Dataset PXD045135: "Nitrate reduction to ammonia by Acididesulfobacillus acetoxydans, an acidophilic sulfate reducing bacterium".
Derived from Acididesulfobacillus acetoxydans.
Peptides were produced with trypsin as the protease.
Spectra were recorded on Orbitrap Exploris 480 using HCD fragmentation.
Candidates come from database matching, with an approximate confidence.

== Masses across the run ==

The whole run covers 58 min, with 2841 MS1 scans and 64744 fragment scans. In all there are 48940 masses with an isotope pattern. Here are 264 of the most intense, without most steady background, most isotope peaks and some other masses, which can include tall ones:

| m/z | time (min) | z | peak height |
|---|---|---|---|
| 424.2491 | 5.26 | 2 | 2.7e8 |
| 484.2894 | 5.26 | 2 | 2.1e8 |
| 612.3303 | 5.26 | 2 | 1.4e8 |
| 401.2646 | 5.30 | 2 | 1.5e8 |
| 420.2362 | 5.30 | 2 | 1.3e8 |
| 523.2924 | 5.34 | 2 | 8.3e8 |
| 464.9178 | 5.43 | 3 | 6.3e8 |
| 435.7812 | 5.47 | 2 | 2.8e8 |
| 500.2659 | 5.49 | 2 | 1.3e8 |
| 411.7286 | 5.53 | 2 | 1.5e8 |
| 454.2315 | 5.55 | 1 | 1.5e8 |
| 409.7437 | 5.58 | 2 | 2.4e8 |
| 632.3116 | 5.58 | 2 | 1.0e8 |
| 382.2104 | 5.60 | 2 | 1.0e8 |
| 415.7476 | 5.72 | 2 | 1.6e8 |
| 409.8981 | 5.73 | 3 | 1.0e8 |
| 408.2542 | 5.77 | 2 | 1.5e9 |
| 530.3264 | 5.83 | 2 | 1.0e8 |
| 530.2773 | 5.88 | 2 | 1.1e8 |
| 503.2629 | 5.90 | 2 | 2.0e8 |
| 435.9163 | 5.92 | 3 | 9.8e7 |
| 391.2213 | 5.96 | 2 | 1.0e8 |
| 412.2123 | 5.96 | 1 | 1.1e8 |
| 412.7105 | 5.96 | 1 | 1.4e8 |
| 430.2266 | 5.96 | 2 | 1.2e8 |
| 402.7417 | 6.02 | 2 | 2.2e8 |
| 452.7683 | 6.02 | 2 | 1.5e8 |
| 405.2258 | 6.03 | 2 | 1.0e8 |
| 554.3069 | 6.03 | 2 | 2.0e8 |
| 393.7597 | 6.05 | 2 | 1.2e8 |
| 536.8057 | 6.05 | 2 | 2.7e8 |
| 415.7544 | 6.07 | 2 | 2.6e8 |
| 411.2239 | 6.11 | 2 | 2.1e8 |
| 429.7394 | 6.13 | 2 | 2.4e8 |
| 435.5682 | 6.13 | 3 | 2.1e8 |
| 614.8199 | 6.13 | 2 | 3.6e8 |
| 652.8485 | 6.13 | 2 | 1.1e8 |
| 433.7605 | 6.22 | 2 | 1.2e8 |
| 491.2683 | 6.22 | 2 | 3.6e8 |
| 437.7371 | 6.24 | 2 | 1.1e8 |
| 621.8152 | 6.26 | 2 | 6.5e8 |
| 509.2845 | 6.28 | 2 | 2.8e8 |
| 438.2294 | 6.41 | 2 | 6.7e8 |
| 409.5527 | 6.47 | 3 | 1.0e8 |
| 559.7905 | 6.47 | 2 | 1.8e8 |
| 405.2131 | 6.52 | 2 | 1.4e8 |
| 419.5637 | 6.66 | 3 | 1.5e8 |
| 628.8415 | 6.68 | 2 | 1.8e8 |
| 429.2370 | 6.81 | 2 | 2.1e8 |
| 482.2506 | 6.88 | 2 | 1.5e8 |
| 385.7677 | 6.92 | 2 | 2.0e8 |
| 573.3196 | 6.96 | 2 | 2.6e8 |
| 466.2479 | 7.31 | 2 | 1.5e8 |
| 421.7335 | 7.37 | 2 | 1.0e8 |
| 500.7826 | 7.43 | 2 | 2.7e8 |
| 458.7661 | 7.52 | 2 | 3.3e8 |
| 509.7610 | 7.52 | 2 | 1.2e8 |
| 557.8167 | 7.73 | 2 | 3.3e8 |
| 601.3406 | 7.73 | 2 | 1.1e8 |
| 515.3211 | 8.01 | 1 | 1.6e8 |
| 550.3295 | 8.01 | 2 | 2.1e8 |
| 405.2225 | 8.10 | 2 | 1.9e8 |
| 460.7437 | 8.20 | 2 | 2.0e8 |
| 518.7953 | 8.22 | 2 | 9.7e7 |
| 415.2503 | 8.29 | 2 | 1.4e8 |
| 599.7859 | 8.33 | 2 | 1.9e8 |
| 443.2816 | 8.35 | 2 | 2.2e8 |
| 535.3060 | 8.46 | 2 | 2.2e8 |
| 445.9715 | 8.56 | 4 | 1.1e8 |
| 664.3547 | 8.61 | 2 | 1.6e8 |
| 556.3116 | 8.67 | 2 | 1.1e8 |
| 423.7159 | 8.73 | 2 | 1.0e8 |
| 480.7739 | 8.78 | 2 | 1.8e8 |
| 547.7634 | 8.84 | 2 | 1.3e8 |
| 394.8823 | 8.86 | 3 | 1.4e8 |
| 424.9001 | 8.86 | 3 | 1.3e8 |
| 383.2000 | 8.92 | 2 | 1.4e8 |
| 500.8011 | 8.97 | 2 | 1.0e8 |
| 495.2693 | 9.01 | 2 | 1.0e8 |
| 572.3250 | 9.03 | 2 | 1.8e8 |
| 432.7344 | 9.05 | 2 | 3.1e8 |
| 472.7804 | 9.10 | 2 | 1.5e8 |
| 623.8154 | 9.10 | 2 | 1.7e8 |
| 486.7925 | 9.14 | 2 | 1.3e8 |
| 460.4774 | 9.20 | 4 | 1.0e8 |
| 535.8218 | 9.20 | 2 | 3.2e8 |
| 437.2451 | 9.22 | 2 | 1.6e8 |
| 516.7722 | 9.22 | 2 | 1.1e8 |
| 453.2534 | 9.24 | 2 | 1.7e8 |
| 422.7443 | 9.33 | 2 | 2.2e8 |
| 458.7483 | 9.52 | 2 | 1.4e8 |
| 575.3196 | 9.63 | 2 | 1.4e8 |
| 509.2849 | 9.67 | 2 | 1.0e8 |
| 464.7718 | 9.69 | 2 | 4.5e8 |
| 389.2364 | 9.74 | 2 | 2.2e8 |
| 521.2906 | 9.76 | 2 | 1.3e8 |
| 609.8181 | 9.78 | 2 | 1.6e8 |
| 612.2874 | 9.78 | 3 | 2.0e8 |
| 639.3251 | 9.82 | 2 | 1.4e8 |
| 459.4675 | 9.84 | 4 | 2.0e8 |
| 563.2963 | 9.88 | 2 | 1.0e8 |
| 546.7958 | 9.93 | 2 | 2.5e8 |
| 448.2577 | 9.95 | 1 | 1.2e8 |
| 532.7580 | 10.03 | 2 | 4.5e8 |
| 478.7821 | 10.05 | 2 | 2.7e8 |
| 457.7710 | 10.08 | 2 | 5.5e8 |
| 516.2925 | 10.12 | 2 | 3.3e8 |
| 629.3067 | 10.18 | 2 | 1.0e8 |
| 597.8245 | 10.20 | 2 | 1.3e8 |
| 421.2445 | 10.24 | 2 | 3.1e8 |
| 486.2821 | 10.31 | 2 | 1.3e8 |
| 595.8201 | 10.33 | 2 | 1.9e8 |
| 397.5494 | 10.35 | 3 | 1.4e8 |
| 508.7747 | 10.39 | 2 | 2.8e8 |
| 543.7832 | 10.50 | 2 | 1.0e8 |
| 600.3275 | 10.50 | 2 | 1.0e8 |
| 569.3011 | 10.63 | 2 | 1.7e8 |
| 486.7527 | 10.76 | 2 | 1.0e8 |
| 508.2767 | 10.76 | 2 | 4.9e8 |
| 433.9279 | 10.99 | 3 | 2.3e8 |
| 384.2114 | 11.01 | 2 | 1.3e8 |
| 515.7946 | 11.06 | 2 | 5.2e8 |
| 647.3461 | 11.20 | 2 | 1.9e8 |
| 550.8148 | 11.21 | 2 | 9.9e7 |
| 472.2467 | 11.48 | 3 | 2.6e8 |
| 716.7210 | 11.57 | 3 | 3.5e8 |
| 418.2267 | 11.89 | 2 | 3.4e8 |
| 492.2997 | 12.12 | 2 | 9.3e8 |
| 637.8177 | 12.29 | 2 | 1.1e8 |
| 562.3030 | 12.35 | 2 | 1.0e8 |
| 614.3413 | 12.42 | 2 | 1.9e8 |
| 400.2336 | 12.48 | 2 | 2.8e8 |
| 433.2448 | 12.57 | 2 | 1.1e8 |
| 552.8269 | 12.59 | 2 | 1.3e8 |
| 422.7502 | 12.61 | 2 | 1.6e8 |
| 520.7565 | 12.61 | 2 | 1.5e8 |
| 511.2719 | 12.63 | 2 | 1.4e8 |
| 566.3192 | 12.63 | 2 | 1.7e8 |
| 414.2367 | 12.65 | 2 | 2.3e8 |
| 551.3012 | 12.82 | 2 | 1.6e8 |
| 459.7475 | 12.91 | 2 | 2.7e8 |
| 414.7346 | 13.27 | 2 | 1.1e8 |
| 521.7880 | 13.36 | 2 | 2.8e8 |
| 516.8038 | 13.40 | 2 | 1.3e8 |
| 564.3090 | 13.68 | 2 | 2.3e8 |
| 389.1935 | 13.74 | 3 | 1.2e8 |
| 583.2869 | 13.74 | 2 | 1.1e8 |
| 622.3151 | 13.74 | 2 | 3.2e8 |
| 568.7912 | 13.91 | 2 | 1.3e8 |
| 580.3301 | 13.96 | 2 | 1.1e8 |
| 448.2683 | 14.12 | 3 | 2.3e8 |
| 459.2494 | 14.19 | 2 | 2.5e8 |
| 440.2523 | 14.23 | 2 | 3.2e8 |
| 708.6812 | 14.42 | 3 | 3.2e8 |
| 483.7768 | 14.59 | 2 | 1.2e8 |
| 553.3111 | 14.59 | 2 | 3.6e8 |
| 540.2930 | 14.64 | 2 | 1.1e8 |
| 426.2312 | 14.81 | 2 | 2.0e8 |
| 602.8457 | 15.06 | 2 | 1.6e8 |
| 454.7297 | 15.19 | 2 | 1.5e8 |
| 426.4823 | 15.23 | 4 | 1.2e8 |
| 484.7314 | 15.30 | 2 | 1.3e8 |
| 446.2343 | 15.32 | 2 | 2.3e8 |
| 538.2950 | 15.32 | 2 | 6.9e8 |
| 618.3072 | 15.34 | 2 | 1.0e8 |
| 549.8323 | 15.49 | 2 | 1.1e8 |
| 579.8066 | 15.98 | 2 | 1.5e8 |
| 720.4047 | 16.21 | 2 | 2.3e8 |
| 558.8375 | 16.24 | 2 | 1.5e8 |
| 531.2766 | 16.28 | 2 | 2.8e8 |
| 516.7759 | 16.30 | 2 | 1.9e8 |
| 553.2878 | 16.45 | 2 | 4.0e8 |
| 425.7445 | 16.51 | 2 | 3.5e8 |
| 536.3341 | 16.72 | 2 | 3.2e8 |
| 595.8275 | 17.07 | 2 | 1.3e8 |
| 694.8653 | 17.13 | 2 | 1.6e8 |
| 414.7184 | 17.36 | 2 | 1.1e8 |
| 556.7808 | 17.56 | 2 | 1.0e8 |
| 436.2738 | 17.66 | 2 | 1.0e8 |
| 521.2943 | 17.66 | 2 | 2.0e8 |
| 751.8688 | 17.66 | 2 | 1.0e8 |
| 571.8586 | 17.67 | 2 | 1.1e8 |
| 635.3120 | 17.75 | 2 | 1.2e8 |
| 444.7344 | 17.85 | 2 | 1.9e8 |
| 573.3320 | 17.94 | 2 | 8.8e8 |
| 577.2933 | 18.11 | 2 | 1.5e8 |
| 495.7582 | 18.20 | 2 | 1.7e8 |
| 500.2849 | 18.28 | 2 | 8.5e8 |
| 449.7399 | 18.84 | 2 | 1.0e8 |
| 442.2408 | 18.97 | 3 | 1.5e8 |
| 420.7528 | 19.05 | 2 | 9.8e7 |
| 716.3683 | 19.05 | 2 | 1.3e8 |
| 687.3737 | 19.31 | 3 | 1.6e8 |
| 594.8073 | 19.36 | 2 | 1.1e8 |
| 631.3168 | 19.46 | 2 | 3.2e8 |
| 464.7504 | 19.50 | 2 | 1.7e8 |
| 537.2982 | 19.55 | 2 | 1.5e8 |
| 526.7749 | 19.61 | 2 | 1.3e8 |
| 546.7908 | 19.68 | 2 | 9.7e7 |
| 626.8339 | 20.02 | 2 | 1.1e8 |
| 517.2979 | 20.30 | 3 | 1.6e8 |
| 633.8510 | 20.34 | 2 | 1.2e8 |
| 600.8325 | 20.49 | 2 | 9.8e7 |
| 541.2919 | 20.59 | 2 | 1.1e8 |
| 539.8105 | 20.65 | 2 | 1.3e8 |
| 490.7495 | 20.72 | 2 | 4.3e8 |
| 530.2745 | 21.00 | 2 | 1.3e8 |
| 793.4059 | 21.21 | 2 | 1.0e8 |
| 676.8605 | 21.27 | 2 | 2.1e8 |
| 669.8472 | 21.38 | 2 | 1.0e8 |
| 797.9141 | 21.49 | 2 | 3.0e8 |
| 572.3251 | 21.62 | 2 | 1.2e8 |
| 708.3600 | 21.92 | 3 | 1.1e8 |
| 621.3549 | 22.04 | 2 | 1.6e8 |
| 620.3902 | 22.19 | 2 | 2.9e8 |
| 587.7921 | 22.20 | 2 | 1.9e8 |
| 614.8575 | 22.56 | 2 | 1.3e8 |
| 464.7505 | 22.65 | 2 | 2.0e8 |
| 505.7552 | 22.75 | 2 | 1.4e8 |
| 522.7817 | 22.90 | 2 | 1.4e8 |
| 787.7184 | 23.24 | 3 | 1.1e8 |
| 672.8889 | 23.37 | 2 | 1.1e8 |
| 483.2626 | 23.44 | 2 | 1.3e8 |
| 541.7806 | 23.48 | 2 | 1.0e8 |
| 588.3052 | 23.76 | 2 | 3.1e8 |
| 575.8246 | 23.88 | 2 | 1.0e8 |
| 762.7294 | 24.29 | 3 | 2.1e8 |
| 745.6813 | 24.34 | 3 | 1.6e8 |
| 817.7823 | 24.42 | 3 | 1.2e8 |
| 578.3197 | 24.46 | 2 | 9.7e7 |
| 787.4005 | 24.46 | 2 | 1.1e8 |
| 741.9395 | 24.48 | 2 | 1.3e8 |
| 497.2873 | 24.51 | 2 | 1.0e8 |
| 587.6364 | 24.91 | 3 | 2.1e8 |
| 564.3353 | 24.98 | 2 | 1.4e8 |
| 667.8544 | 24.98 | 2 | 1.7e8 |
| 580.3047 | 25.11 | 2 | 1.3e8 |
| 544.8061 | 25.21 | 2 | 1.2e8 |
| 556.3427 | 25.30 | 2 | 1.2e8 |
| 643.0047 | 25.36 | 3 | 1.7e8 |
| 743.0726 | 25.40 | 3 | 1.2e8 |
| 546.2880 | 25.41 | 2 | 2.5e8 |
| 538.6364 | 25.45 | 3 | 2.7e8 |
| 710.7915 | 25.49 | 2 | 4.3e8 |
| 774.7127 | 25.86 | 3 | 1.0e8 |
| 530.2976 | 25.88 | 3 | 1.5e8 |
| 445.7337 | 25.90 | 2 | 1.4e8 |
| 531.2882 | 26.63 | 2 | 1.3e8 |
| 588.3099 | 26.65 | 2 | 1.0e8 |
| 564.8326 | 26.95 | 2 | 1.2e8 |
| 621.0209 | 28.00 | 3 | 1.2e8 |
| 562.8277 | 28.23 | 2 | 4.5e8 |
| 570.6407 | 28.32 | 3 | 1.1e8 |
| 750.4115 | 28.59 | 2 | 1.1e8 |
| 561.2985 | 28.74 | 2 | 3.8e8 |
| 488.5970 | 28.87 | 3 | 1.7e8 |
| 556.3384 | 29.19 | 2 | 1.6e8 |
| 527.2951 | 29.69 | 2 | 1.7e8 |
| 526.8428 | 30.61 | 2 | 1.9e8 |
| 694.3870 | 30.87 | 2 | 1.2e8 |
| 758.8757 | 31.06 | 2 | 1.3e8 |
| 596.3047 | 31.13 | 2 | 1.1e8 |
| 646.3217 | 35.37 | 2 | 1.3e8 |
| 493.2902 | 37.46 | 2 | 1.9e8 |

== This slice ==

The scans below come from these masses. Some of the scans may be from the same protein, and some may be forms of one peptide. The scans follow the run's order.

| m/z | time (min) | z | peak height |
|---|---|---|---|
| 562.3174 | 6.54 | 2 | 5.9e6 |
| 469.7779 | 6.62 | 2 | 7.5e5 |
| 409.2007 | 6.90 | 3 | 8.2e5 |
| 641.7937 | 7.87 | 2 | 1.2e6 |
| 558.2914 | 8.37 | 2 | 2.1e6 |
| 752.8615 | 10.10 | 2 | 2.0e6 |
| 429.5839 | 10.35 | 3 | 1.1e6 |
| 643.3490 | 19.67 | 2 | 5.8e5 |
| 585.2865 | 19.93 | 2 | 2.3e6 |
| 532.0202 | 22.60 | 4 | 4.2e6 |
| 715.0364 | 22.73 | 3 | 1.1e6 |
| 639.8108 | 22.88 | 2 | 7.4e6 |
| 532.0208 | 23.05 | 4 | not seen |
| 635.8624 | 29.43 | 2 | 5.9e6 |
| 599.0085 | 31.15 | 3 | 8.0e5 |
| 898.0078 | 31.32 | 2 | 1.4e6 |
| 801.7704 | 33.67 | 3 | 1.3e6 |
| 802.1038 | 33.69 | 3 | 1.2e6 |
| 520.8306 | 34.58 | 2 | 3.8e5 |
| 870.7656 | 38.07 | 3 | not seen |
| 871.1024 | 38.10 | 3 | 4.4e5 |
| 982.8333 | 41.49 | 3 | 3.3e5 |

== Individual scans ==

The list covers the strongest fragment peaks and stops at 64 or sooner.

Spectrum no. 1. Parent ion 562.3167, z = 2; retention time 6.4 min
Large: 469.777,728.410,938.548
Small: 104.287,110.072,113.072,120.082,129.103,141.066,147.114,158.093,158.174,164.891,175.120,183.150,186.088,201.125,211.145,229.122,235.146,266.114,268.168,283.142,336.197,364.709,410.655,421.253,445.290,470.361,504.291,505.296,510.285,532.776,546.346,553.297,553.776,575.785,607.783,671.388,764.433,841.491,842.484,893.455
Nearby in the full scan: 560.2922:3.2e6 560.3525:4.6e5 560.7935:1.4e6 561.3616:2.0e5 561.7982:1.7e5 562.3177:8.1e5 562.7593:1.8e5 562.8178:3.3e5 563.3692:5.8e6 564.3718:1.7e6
Suggested sequence: NAPIGPEAAKR 99%
Marked peaks: [(158.093, "a2"), (175.120, "y1"), (183.150, "int. PI-CO"), (186.088, "b2"), (211.145, "int. PI"), (266.114, "b3-NH3"), (268.168, "int. PIG"), (283.142, "b3"), (336.197, "y6 2+"), (364.709, "y7 2+"), (421.253, "y8 2+"), (445.290, "y4"), (469.777, "y9 2+"), (505.296, "y10 2+"), (671.388, "y6"), (728.410, "y7"), (841.491, "y8"), (938.548, "y9")]

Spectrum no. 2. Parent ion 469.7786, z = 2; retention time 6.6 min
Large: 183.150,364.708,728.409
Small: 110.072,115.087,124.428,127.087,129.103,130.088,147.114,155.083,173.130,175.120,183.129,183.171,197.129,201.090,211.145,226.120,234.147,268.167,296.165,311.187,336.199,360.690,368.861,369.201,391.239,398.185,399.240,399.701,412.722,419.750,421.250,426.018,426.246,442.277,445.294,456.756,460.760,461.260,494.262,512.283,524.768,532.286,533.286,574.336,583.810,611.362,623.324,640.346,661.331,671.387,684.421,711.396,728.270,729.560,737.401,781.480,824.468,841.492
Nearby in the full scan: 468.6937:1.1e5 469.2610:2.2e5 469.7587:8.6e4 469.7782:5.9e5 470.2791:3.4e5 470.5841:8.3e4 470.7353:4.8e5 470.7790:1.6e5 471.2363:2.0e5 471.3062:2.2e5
Relative to scan 1, this peptide measures about 185.08 Da lighter. Recurring here: scan 1's y1, y4, y6, y6 2+, y7, y7 2+, y8 and y8 2+.
Suggested sequence: PIGPEAAKR 99%
Marked peaks: [(127.087, "int. GP-CO"), (155.083, "int. GP"), (175.120, "y1"), (183.150, "a2"), (201.090, "int. EA"), (211.145, "b2"), (268.167, "b3"), (336.199, "y6 2+"), (364.708, "y7 2+"), (421.250, "y8 2+"), (445.294, "y4"), (461.260, "precursor-NH3 2+"), (494.262, "b5"), (574.336, "y5"), (671.387, "y6"), (728.409, "y7"), (824.468, "y8-NH3"), (841.492, "y8")]

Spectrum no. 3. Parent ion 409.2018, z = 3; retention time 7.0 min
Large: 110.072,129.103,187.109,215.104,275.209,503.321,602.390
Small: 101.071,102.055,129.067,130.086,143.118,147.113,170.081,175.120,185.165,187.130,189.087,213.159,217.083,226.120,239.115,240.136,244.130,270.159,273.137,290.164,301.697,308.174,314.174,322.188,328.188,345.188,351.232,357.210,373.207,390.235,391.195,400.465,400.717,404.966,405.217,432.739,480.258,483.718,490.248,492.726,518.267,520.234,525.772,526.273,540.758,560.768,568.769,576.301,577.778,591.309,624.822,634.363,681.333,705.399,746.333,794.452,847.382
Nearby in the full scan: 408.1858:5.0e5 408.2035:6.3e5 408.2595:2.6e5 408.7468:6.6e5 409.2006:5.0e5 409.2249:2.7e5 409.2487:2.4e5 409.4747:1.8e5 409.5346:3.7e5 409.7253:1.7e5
Suggested sequence: AGIHTPEESER 99%
Marked peaks: [(101.071, "a2"), (102.055, "imm E"), (110.072, "imm H"), (129.067, "b2"), (175.120, "y1"), (391.195, "y3"), (480.258, "b5"), (483.718, "y8-H2O 2+"), (492.726, "y8 2+"), (520.234, "y4"), (540.758, "y9-NH3 2+"), (568.769, "y10-H2O 2+"), (577.778, "y10 2+"), (746.333, "y6"), (847.382, "y7")]

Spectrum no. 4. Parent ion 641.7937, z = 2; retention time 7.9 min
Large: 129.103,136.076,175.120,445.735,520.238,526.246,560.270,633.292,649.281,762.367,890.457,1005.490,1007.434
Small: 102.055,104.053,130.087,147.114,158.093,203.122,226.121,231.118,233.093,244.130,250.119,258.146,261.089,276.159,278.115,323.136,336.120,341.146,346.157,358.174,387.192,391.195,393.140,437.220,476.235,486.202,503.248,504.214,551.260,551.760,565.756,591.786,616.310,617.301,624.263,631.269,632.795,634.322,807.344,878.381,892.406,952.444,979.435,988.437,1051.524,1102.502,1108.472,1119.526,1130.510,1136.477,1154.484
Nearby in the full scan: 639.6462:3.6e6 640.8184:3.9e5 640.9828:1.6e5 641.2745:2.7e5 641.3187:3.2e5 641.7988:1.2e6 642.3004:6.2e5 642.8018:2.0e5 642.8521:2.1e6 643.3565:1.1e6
Suggested sequence: MFNREEAEEK 90%
Marked peaks: [(102.055, "imm E"), (104.053, "imm M"), (129.103, "y1-H2O"), (130.087, "y1-NH3"), (147.114, "y1"), (258.146, "y2-H2O"), (276.159, "y2"), (387.192, "y3-H2O"), (476.235, "y4"), (504.214, "b8 2+"), (632.795, "precursor-H2O 2+"), (807.344, "b6"), (878.381, "b7"), (979.435, "a8"), (1007.434, "b8"), (1108.472, "a9"), (1136.477, "b9")]
Likely co-fragmented peptide: YNDKLEETDR/2 at m/z 641.80, with y1 175.120, b2 278.115, y3 391.195, b3 393.140, y4 520.238, b5 634.322, y5 649.281, y6 762.367, y7 890.457, b7 892.406, y8 1005.490, y9 1119.526

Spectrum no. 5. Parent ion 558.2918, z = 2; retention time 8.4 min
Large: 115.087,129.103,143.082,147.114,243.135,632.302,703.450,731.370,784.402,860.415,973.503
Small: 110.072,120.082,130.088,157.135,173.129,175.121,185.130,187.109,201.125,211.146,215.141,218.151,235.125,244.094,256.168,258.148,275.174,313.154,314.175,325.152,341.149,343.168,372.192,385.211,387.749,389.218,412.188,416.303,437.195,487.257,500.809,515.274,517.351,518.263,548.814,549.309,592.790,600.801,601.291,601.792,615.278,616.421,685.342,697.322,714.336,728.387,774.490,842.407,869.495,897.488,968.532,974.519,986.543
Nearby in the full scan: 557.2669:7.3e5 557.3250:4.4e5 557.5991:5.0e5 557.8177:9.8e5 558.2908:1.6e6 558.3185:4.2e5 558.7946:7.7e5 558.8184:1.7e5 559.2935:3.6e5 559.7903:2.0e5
Suggested sequence: AAIEVNENQK 99%
Marked peaks: [(115.087, "a2"), (129.103, "y1-H2O"), (130.088, "y1-NH3"), (143.082, "b2"), (147.114, "y1"), (157.135, "int. AI-CO"), (185.130, "int. AI"), (215.141, "int. IE-CO"), (243.135, "int. IE"), (244.094, "int. NE"), (256.168, "b3"), (258.148, "y2-NH3"), (275.174, "y2"), (314.175, "int. AIE"), (372.192, "y3-NH3"), (385.211, "b4"), (389.218, "y3"), (487.257, "y8 2+"), (518.263, "y4"), (615.278, "y5-NH3"), (632.302, "y5"), (714.336, "y6-NH3"), (731.370, "y6"), (842.407, "y7-H2O"), (860.415, "y7"), (973.503, "y8")]

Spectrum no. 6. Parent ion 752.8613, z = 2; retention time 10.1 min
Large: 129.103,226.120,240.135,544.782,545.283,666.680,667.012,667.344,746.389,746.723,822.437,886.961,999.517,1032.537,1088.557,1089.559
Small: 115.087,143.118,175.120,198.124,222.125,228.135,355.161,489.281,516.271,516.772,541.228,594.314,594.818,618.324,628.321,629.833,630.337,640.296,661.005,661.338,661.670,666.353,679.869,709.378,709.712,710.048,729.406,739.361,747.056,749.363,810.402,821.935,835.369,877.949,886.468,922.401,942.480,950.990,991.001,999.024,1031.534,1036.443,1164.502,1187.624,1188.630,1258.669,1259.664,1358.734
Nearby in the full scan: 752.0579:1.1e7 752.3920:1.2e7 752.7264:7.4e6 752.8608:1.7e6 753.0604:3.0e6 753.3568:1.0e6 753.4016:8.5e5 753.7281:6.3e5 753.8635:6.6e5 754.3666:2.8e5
Suggested sequence: GLGLGANSGGSGSGGNSR 90%
Marked peaks: [(143.118, "a2"), (175.120, "y1"), (228.135, "b3"), (835.369, "y10"), (922.401, "y11"), (1036.443, "y12"), (1164.502, "y14")]
Likely co-fragmented peptide: EKPQEGEVVAVGPGKMEKGER/3 at m/z 752.06, with y4 489.281, y5 618.324, y6 749.363, y9 1031.534, y10 1088.557, y11 1187.624, y12 1258.669

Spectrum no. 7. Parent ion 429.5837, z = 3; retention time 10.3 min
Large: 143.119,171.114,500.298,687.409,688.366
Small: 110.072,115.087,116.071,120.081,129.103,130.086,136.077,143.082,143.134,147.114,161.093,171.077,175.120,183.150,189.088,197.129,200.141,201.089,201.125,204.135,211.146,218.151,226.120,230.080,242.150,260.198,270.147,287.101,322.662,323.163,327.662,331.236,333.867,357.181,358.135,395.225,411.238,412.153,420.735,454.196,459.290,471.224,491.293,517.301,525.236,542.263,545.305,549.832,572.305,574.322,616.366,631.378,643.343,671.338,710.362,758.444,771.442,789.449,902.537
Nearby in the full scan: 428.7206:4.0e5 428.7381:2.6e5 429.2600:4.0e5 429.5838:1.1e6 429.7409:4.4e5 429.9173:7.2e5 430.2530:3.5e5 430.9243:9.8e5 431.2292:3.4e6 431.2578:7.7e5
Suggested sequence: STVPIGTGDKIAK 99%
Marked peaks: [(129.103, "y1-H2O"), (130.086, "y1-NH3"), (147.114, "y1"), (161.093, "a2"), (171.077, "b2-H2O"), (189.088, "b2"), (200.141, "y2-H2O"), (201.125, "y2-NH3"), (218.151, "y2"), (270.147, "b3-H2O"), (331.236, "y3"), (333.867, "y10 3+"), (395.225, "y8 2+"), (491.293, "y10-H2O 2+"), (500.298, "y10 2+"), (549.832, "y11 2+"), (631.378, "y6"), (771.442, "y8-H2O"), (789.449, "y8"), (902.537, "y9")]

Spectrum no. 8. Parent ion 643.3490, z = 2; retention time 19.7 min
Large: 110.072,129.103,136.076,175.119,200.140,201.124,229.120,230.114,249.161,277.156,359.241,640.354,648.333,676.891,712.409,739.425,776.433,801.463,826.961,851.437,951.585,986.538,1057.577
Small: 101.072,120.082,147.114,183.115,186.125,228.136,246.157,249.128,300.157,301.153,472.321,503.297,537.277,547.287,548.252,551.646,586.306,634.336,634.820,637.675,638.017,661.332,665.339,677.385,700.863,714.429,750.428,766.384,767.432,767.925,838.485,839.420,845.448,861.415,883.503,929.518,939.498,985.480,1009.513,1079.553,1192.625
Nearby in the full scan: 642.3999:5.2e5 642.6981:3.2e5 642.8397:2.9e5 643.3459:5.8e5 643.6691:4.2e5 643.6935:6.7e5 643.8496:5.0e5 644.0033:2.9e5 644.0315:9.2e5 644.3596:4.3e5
Suggested sequence: DLAGQSNQILAR 99%
Marked peaks: [(101.072, "imm Q"), (175.119, "y1"), (201.124, "a2"), (229.120, "b2"), (246.157, "y2"), (300.157, "b3"), (359.241, "y3"), (472.321, "y4"), (634.336, "precursor-H2O 2+"), (714.429, "y6"), (801.463, "y7"), (929.518, "y8"), (986.538, "y9"), (1057.577, "y10")]

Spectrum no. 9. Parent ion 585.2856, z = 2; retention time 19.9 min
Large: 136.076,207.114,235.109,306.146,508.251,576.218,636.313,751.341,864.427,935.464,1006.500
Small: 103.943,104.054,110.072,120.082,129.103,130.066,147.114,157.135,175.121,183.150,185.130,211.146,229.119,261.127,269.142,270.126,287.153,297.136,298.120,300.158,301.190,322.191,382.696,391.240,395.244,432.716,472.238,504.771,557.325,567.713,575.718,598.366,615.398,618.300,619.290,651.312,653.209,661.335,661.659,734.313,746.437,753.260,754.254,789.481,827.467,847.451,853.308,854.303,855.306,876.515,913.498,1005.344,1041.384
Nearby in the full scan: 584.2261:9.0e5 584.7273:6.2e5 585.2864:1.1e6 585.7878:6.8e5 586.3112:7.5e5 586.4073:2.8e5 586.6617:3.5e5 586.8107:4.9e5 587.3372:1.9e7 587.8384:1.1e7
Suggested sequence: YAALDQGEFR 99%
Marked peaks: [(120.082, "imm F"), (136.076, "imm Y"), (157.135, "int. AL-CO"), (175.121, "y1"), (185.130, "int. AL"), (207.114, "a2"), (229.119, "int. LD"), (235.109, "b2"), (300.158, "int. ALD"), (306.146, "b3"), (322.191, "y2"), (432.716, "y7 2+"), (508.251, "y4"), (618.300, "y5-H2O"), (619.290, "y5-NH3"), (636.313, "y5"), (734.313, "y6-NH3"), (751.341, "y6"), (864.427, "y7"), (935.464, "y8"), (1006.500, "y9")]

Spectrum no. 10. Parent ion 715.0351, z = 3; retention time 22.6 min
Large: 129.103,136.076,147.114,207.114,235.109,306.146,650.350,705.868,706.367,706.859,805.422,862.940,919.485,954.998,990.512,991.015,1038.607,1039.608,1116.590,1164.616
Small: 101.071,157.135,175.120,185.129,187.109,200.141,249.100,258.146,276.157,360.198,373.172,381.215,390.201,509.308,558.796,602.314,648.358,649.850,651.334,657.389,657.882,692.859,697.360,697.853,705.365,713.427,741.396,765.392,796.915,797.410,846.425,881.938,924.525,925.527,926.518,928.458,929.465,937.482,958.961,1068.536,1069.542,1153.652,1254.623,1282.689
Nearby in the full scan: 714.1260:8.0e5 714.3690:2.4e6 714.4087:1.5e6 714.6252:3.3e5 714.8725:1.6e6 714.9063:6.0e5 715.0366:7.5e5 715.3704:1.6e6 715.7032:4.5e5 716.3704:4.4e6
Relative to scan 9, this peptide measures about 973.53 Da heavier. The peaks in common include scan 9's b2 and b3. Shifted by that mass, divided by the ion's charge: that scan's y7 2+ to 919.485 (y16 2+ here).
Suggested sequence: YAALDQGEFRSPALDKYAK 99%
Marked peaks: [(101.071, "imm Q"), (129.103, "y1-H2O"), (136.076, "imm Y"), (147.114, "y1"), (200.141, "y2-H2O"), (207.114, "a2"), (235.109, "b2"), (306.146, "b3"), (381.215, "y3"), (509.308, "y4"), (648.358, "y11 2+"), (741.396, "y13 2+"), (796.915, "y14-NH3 2+"), (797.410, "y14-NH3 2+ isotope"), (805.422, "y14 2+"), (862.940, "y15 2+"), (881.938, "b16 2+"), (919.485, "y16 2+"), (954.998, "y17 2+"), (990.512, "y18 2+"), (991.015, "y18 2+ isotope")]
Likely co-fragmented peptide: ETIRYYLENAR/2 at m/z 714.37, with y1 175.120, y3 360.198, y6 765.392, y7 928.458, b8 1068.536

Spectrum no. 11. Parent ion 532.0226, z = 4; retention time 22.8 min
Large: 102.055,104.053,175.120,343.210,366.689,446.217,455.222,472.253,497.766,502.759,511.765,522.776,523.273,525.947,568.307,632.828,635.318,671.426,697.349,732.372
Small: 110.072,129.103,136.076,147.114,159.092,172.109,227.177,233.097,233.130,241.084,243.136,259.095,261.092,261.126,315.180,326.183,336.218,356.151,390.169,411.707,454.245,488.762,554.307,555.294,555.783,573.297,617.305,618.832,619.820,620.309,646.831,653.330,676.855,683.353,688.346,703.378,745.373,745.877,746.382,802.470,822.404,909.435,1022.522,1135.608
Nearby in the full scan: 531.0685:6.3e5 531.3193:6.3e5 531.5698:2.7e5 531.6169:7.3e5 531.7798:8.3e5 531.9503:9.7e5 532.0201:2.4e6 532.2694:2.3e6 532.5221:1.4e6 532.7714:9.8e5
Suggested sequence: SARPSHWSLIEEPYEPAR 99%
Marked peaks: [(102.055, "imm E"), (110.072, "imm H"), (136.076, "imm Y"), (159.092, "imm W"), (172.109, "y3 2+"), (175.120, "y1"), (227.177, "int. LI"), (233.130, "int. PY-CO"), (241.084, "int. EE-H2O"), (243.136, "int. IE"), (259.095, "int. EE"), (261.126, "int. PY"), (315.180, "b3"), (326.183, "y3-NH3"), (343.210, "y3"), (366.689, "y6 2+"), (390.169, "int. EPY"), (411.707, "b7 2+"), (446.217, "b8-H2O 2+"), (454.245, "y4-H2O"), (455.222, "b8 2+"), (472.253, "y4"), (502.759, "b9-H2O 2+"), (511.765, "b9 2+"), (568.307, "b10 2+"), (617.305, "y5-H2O"), (632.828, "b11 2+"), (635.318, "y5"), (688.346, "b12-H2O 2+"), (697.349, "b12 2+"), (732.372, "y6"), (745.373, "y12 2+"), (745.877, "b13 2+"), (746.382, "b13 2+ isotope"), (822.404, "b7"), (909.435, "b8"), (1022.522, "b9"), (1135.608, "b10")]

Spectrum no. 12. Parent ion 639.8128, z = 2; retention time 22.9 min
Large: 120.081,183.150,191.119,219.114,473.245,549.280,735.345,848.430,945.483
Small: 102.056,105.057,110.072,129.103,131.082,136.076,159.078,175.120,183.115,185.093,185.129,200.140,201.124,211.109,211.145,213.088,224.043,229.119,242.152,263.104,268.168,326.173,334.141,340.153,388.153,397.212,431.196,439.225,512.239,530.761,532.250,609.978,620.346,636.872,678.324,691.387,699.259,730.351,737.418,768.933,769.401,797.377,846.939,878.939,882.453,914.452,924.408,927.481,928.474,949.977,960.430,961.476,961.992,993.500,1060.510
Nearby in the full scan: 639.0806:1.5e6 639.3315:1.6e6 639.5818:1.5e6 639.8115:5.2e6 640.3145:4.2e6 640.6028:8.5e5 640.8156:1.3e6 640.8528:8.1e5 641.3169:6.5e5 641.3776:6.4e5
Suggested sequence: AFDPIGEPNYR 99%
Marked peaks: [(102.056, "imm E"), (120.081, "imm F"), (136.076, "imm Y"), (175.120, "y1"), (183.150, "int. PI-CO"), (185.093, "int. DP-CO"), (191.119, "a2"), (211.145, "int. PI"), (213.088, "int. DP"), (219.114, "b2"), (263.104, "int. FD"), (268.168, "int. PIG"), (326.173, "int. DPI"), (334.141, "b3"), (397.212, "int. PIGE"), (431.196, "b4"), (473.245, "y8 2+"), (530.761, "y9 2+"), (532.250, "y4-NH3"), (549.280, "y4"), (678.324, "y5"), (730.351, "b7"), (735.345, "y6"), (848.430, "y7"), (924.408, "b9-NH3"), (927.481, "y8-H2O"), (945.483, "y8"), (1060.510, "y9")]

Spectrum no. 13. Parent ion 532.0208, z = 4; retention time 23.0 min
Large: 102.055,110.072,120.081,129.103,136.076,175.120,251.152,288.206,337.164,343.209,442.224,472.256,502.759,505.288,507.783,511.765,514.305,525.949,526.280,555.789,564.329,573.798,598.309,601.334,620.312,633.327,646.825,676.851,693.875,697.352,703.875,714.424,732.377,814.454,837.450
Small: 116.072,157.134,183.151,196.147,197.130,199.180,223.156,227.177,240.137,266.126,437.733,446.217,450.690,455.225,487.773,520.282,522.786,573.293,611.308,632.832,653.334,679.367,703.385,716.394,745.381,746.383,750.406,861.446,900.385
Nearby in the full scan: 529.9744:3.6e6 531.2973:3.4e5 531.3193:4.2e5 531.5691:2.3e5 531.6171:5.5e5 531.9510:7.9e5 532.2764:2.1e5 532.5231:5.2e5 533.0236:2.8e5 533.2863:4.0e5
The same precursor as scan 11 and at about the same time. The peaks in common include scan 11's b9 2+, b11 2+, b12 2+, y1, y3, y4, y6 and y12 2+.
Suggested sequence: SARPSHWSLIEEPYEPAR 90%
Marked peaks: [(102.055, "imm E"), (110.072, "imm H"), (136.076, "imm Y"), (175.120, "y1"), (343.209, "y3"), (446.217, "b8-H2O 2+"), (455.225, "b8 2+"), (472.256, "y4"), (502.759, "b9-H2O 2+"), (511.765, "b9 2+"), (632.832, "b11 2+"), (697.352, "b12 2+"), (732.377, "y6"), (745.381, "y12 2+")]

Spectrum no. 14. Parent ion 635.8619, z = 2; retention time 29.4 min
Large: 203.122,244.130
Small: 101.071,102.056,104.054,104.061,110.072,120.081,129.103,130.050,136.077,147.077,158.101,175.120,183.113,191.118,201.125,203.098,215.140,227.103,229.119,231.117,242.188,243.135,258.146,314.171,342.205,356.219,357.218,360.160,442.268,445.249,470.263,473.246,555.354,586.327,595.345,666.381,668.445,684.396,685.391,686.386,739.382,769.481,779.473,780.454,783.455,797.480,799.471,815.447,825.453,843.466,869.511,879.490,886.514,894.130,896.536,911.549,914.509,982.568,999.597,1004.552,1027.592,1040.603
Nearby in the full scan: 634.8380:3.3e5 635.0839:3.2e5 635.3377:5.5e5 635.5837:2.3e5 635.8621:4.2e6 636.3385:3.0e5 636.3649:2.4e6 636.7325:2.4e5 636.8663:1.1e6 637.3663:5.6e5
Suggested sequence: MVEILKEALPQ 99%
Marked peaks: [(101.071, "imm Q"), (102.056, "imm E"), (104.054, "imm M"), (130.050, "y1-NH3"), (147.077, "y1"), (201.125, "int. VE-CO"), (203.122, "a2"), (215.140, "int. EI-CO"), (227.103, "y2-NH3"), (229.119, "int. VE"), (231.117, "b2"), (242.188, "int. LK"), (243.135, "int. EI"), (244.130, "y2"), (258.146, "int. KE"), (314.171, "int. EAL"), (342.205, "int. VEI"), (356.219, "int. EIL"), (357.218, "y3"), (360.160, "b3"), (442.268, "int. LKEA"), (445.249, "a4"), (473.246, "b4"), (586.327, "b5"), (685.391, "y6"), (825.453, "b7-H2O"), (843.466, "b7"), (886.514, "a8"), (914.509, "b8"), (999.597, "a9"), (1027.592, "b9"), (1040.603, "y9")]

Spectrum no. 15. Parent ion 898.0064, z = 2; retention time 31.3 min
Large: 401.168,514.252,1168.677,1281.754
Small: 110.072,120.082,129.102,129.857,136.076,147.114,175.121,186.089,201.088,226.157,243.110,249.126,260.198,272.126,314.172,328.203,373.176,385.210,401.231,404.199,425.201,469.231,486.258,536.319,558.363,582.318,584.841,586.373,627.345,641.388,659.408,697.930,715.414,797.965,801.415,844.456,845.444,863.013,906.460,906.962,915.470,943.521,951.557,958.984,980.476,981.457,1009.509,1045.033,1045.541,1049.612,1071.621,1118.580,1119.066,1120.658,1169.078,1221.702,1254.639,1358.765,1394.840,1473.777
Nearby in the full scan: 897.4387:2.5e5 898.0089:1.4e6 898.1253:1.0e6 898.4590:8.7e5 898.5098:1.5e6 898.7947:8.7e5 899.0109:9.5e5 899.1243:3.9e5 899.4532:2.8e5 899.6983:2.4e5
Suggested sequence: AEAEILPKVEELAGVAR 99%
Marked peaks: [(175.121, "y1"), (201.088, "b2"), (226.157, "int. PK"), (272.126, "b3"), (314.172, "int. AEI"), (328.203, "y3-NH3"), (373.176, "a4"), (401.168, "b4"), (486.258, "a5"), (514.252, "b5"), (536.319, "y10 2+"), (584.841, "y11 2+"), (586.373, "y6"), (627.345, "b6"), (641.388, "y12 2+"), (697.930, "y13 2+"), (715.414, "y7"), (797.965, "y15 2+"), (844.456, "y8"), (943.521, "y9"), (951.557, "b9"), (1071.621, "y10"), (1168.677, "y11"), (1281.754, "y12"), (1394.840, "y13")]
Likely co-fragmented peptide: GQGLTFATSPMGADHTAGYAVTANILK/3 at m/z 898.13, with y1 147.114, b2 186.089, b3 243.110, y2 260.198, y5 558.363, y6 659.408, y10 1049.612, y14 1473.777

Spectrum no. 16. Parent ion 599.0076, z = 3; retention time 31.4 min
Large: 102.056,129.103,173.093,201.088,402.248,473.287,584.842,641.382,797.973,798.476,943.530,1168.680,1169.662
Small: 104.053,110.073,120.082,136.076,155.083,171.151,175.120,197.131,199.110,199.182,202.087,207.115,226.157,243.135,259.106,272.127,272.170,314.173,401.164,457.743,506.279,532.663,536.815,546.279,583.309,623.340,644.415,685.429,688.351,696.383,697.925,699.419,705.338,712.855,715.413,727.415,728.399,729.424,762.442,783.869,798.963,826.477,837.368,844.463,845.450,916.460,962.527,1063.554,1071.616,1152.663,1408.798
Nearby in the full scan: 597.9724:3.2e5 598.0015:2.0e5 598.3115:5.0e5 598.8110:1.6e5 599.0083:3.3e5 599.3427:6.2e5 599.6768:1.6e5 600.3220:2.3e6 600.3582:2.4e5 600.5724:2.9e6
Same neutral mass as scan 15, at another charge and at about the same time. Recurring here: scan 15's y8, y9, y10, y11, y11 2+, y12 2+, y13 2+ and y15 2+.
Suggested sequence: AEAEILPKVEELAGVAR 99%
Marked peaks: [(102.056, "imm E"), (173.093, "a2"), (175.120, "y1"), (201.088, "b2"), (226.157, "int. PK"), (243.135, "int. EI"), (272.127, "b3"), (314.173, "int. AEI"), (401.164, "b4"), (402.248, "y4"), (473.287, "y5"), (583.309, "int. PKVEE"), (584.842, "y11 2+"), (641.382, "y12 2+"), (697.925, "y13 2+"), (715.413, "y7"), (762.442, "y14 2+"), (797.973, "y15 2+"), (798.476, "y15 2+ isotope"), (844.463, "y8"), (943.530, "y9"), (1063.554, "b10-NH3"), (1071.616, "y10"), (1168.680, "y11")]

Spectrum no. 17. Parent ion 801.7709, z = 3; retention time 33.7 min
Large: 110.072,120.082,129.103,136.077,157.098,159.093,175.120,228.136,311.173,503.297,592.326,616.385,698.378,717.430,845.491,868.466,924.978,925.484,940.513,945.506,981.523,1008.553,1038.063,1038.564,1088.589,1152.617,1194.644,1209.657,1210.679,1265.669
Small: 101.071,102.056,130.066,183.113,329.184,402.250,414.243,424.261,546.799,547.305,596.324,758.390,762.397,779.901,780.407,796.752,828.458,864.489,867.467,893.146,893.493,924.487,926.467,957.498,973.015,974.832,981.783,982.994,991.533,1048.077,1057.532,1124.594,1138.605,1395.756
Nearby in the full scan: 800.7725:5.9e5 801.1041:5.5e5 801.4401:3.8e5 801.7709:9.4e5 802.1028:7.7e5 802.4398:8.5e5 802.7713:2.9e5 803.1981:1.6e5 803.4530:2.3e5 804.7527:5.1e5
Suggested sequence: VGATIIDRNPTAWYQTLTLNR 99%
Marked peaks: [(101.071, "imm Q"), (129.103, "a2"), (136.077, "imm Y"), (157.098, "b2"), (159.093, "imm W"), (175.120, "y1"), (228.136, "b3"), (311.173, "b4-H2O"), (329.184, "b4"), (402.250, "y3"), (414.243, "y7-H2O 2+"), (424.261, "b5-H2O"), (503.297, "y4"), (596.324, "b12-H2O 2+"), (616.385, "y5"), (698.378, "b13 2+"), (717.430, "y6"), (779.901, "b14 2+"), (780.407, "y13-H2O 2+"), (828.458, "y7-NH3"), (845.491, "y7"), (867.467, "y14 2+"), (924.978, "y15 2+"), (925.484, "y15 2+ isotope"), (973.015, "y16-NH3 2+"), (981.523, "y16 2+"), (991.533, "y8-NH3"), (1008.553, "y8"), (1038.063, "y17 2+"), (1038.564, "y17 2+ isotope"), (1088.589, "y18 2+"), (1152.617, "y20 2+"), (1194.644, "y9"), (1209.657, "b12"), (1265.669, "y10"), (1395.756, "b13")]

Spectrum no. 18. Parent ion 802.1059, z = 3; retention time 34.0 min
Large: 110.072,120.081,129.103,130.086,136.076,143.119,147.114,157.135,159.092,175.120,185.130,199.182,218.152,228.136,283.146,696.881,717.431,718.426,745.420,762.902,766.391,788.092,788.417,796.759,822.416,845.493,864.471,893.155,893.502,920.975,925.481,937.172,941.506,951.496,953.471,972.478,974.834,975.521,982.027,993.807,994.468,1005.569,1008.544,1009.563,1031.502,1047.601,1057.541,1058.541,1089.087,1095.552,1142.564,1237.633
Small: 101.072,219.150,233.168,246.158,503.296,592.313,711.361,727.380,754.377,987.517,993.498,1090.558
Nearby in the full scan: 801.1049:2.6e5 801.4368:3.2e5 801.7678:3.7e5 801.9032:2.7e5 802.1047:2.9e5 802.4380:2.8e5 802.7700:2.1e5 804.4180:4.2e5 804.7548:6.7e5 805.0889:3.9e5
Against scan 17, the neutral mass is about 1.01 Da heavier. The peaks in common include that scan's b3, y1, y4, y6, y7 and y8. Shifted by that mass, divided by the ion's charge: that scan's y15 2+ to 925.481, y16 2+ to 982.027, y18 2+ to 1089.087.
Suggested sequence: VGATIIDRN[Deamidated]PTAWYQTLTLNR 70%; something else 30%
Marked peaks: [(101.072, "imm Q"), (129.103, "a2"), (136.076, "imm Y"), (159.092, "imm W"), (175.120, "y1"), (228.136, "b3"), (503.296, "y4"), (717.431, "y6"), (845.493, "y7"), (925.481, "y15 2+"), (941.506, "b9"), (951.496, "b17 2+"), (982.027, "y16 2+"), (993.498, "b18-NH3 2+"), (1008.544, "y8"), (1058.541, "b19 2+"), (1089.087, "y18 2+")]

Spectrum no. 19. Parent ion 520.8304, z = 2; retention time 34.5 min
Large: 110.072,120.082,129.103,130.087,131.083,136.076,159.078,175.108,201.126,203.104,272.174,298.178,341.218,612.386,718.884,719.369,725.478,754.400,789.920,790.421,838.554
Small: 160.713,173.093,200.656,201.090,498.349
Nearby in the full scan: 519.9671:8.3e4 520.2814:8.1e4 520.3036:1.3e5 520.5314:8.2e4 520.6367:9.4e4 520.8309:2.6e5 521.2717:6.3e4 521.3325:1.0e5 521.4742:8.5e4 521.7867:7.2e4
Suggested sequence: TTLLNLIPR 99%
Marked peaks: [(175.108, "a2"), (203.104, "b2"), (272.174, "y2"), (298.178, "b3-H2O"), (341.218, "int. LLN"), (498.349, "y4"), (612.386, "y5"), (725.478, "y6"), (838.554, "y7")]

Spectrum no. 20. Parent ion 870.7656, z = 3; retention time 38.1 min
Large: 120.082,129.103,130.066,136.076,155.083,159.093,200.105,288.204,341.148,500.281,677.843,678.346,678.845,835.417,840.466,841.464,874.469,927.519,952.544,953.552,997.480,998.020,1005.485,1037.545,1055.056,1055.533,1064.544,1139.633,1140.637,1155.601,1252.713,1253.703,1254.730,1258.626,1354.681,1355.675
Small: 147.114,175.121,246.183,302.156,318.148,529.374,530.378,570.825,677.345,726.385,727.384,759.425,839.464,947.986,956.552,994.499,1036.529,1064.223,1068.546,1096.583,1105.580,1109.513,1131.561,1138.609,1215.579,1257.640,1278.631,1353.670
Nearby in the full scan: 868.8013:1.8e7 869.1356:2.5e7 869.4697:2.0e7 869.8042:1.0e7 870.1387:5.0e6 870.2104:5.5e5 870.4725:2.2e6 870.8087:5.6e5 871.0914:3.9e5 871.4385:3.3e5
Suggested sequence: AQMGLVPQDPFFFHDTVYNNLR picked at isotope +1 90%
Marked peaks: [(120.082, "imm F"), (136.076, "imm Y"), (175.121, "y1"), (200.105, "b2"), (288.204, "y2"), (835.417, "y13 2+"), (994.499, "y8"), (1005.485, "y16 2+"), (1131.561, "y9"), (1278.631, "y10")]

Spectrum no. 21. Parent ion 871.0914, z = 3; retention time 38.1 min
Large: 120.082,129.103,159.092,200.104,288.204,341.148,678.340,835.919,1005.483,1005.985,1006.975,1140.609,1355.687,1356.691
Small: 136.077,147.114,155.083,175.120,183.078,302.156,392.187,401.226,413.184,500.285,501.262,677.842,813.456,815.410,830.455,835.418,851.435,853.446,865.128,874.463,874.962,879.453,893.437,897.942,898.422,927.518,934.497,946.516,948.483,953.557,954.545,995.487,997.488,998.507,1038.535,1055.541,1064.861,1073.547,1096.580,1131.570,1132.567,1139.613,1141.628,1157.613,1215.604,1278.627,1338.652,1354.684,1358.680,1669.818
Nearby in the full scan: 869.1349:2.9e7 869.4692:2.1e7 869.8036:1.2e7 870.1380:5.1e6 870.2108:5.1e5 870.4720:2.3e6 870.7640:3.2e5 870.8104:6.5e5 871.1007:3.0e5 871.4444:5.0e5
Suggested sequence: AQMGLVPQDPFFFHDTVYNNLR picked at isotope +2 40%; AQMGLVPQ[Deamidated]DPFFFHDTVYNNLR picked at isotope +1 30%; AQMGLVPQDPFFFHDTVYNN[Deamidated]LR picked at isotope +1 15%; something else 15%
The 1 Da shift has two readings: isotope or deamidation.
Marked peaks (top candidate): [(120.082, "imm F"), (136.077, "imm Y"), (175.120, "y1"), (183.078, "b2-NH3"), (200.104, "b2"), (288.204, "y2"), (302.156, "int. MGL"), (341.148, "int. PQD"), (401.226, "int. MGLV"), (835.418, "y13 2+"), (835.919, "y13 2+ isotope"), (1005.483, "y16 2+"), (1005.985, "y16 2+ isotope"), (1131.570, "y9"), (1132.567, "y9 isotope"), (1278.627, "y10"), (1669.818, "y13")]

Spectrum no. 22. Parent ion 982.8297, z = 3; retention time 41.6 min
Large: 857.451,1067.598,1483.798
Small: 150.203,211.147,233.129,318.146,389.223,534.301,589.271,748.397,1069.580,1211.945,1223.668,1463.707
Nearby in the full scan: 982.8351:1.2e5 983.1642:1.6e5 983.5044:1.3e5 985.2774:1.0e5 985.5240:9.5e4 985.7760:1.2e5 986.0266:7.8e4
Suggested sequence: NGTYGILSTADAQGNPYGVPLSYVYIGR 60%; something else 40%
Marked peaks: [(318.146, "int. PYG"), (534.301, "y9 2+"), (589.271, "b6-NH3"), (857.451, "y7"), (1067.598, "y9"), (1223.668, "y11"), (1483.798, "y13")]

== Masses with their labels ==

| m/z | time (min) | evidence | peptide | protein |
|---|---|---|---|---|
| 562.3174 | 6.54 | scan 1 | NAPIGPEAAKR | Uncharacterized protein (A0A8S0Y0N5) |
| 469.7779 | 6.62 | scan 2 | PIGPEAAKR | Uncharacterized protein (A0A8S0Y0N5) |
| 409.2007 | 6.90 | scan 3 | AGIHTPEESER | DUF2089 domain-containing protein (A0A8S0Y1X3) |
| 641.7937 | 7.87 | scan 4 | MFNREEAEEK | ABC transporter (A0A8S0WLX2) |
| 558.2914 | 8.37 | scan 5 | AAIEVNENQK | UDP-glucose 6-dehydrogenase (A0A8S0WR88) |
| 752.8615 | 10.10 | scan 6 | GLGLGANSGGSGSGGNSR | ABC transporter (A0A8S0WLX2) |
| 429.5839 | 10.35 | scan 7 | STVPIGTGDKIAK | UDP-glucose 6-dehydrogenase (A0A8S0WR88) |
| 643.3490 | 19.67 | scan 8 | DLAGQSNQILAR | Adenosylcobinamide kinase (A0A8S0Y384) |
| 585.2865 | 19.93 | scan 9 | YAALDQGEFR | Cell shape-determining protein MreC (A0A8S0XUH8) |
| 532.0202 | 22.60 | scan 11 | SARPSHWSLIEEPYEPAR | Adenosylcobinamide kinase (A0A8S0Y384) |
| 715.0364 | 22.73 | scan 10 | YAALDQGEFRSPALDKYAK | Cell shape-determining protein MreC (A0A8S0XUH8) |
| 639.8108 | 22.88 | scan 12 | AFDPIGEPNYR | UDP-glucose 6-dehydrogenase (A0A8S0WR88) |
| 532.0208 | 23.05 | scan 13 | SARPSHWSLIEEPYEPAR | Adenosylcobinamide kinase (A0A8S0Y384) |
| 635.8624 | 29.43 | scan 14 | MVEILKEALPQ | Redox-active disulfide protein 2 (A0A8S0XX63) |
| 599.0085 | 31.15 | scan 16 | AEAEILPKVEELAGVAR | Adenosylcobinamide kinase (A0A8S0Y384) |
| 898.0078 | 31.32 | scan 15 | AEAEILPKVEELAGVAR | Adenosylcobinamide kinase (A0A8S0Y384) |
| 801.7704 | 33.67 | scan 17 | VGATIIDRNPTAWYQTLTLNR | Cell shape-determining protein MreC (A0A8S0XUH8) |
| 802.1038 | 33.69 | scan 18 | VGATIIDRN[Deamidated]PTAWYQTLTLNR (uncertain) | Cell shape-determining protein MreC (A0A8S0XUH8), if the peptide is right |
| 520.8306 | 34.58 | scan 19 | TTLLNLIPR | ABC transporter (A0A8S0WLX2) |
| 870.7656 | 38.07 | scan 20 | AQMGLVPQDPFFFHDTVYNNLR picked at isotope +1 | ABC transporter (A0A8S0WLX2) |
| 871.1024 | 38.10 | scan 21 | AQMGLVPQDPFFFHDTVYNNLR picked at isotope +2 (uncertain) | ABC transporter (A0A8S0WLX2) |
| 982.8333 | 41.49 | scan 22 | NGTYGILSTADAQGNPYGVPLSYVYIGR (uncertain) | Pyridoxamine 5'-phosphate oxidase (A0A8S0WWX2), if the peptide is right |

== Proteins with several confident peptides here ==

- Scans 1 and 2: 2 peptides of Uncharacterized protein (DEACI_4150, A0A8S0Y0N5). These scans cover residues 33-43 of its 115 residues.
- Scans 4, 6, 19, 20 and 21: 4 peptides of ABC transporter (DEACI_0876, A0A8S0WLX2). These scans cover residues 7-24, 249-258, 420-428 and 454-475 of its 639 residues.
- Scans 5, 7 and 12: 3 peptides of UDP-glucose 6-dehydrogenase (DEACI_2094, A0A8S0WR88). These scans cover residues 118-130, 282-291 and 345-355 of its 461 residues.
- Scans 8, 11, 13, 15 and 16: 3 peptides of Adenosylcobinamide kinase (DEACI_2454, A0A8S0Y384). These scans cover residues 52-69, 118-134 and 163-174 of its 211 residues.
- Scans 9, 10 and 17: 3 peptides of Cell shape-determining protein MreC (DEACI_0059, A0A8S0XUH8). These scans cover residues 112-151 of its 296 residues. Scan 18 may belong here too.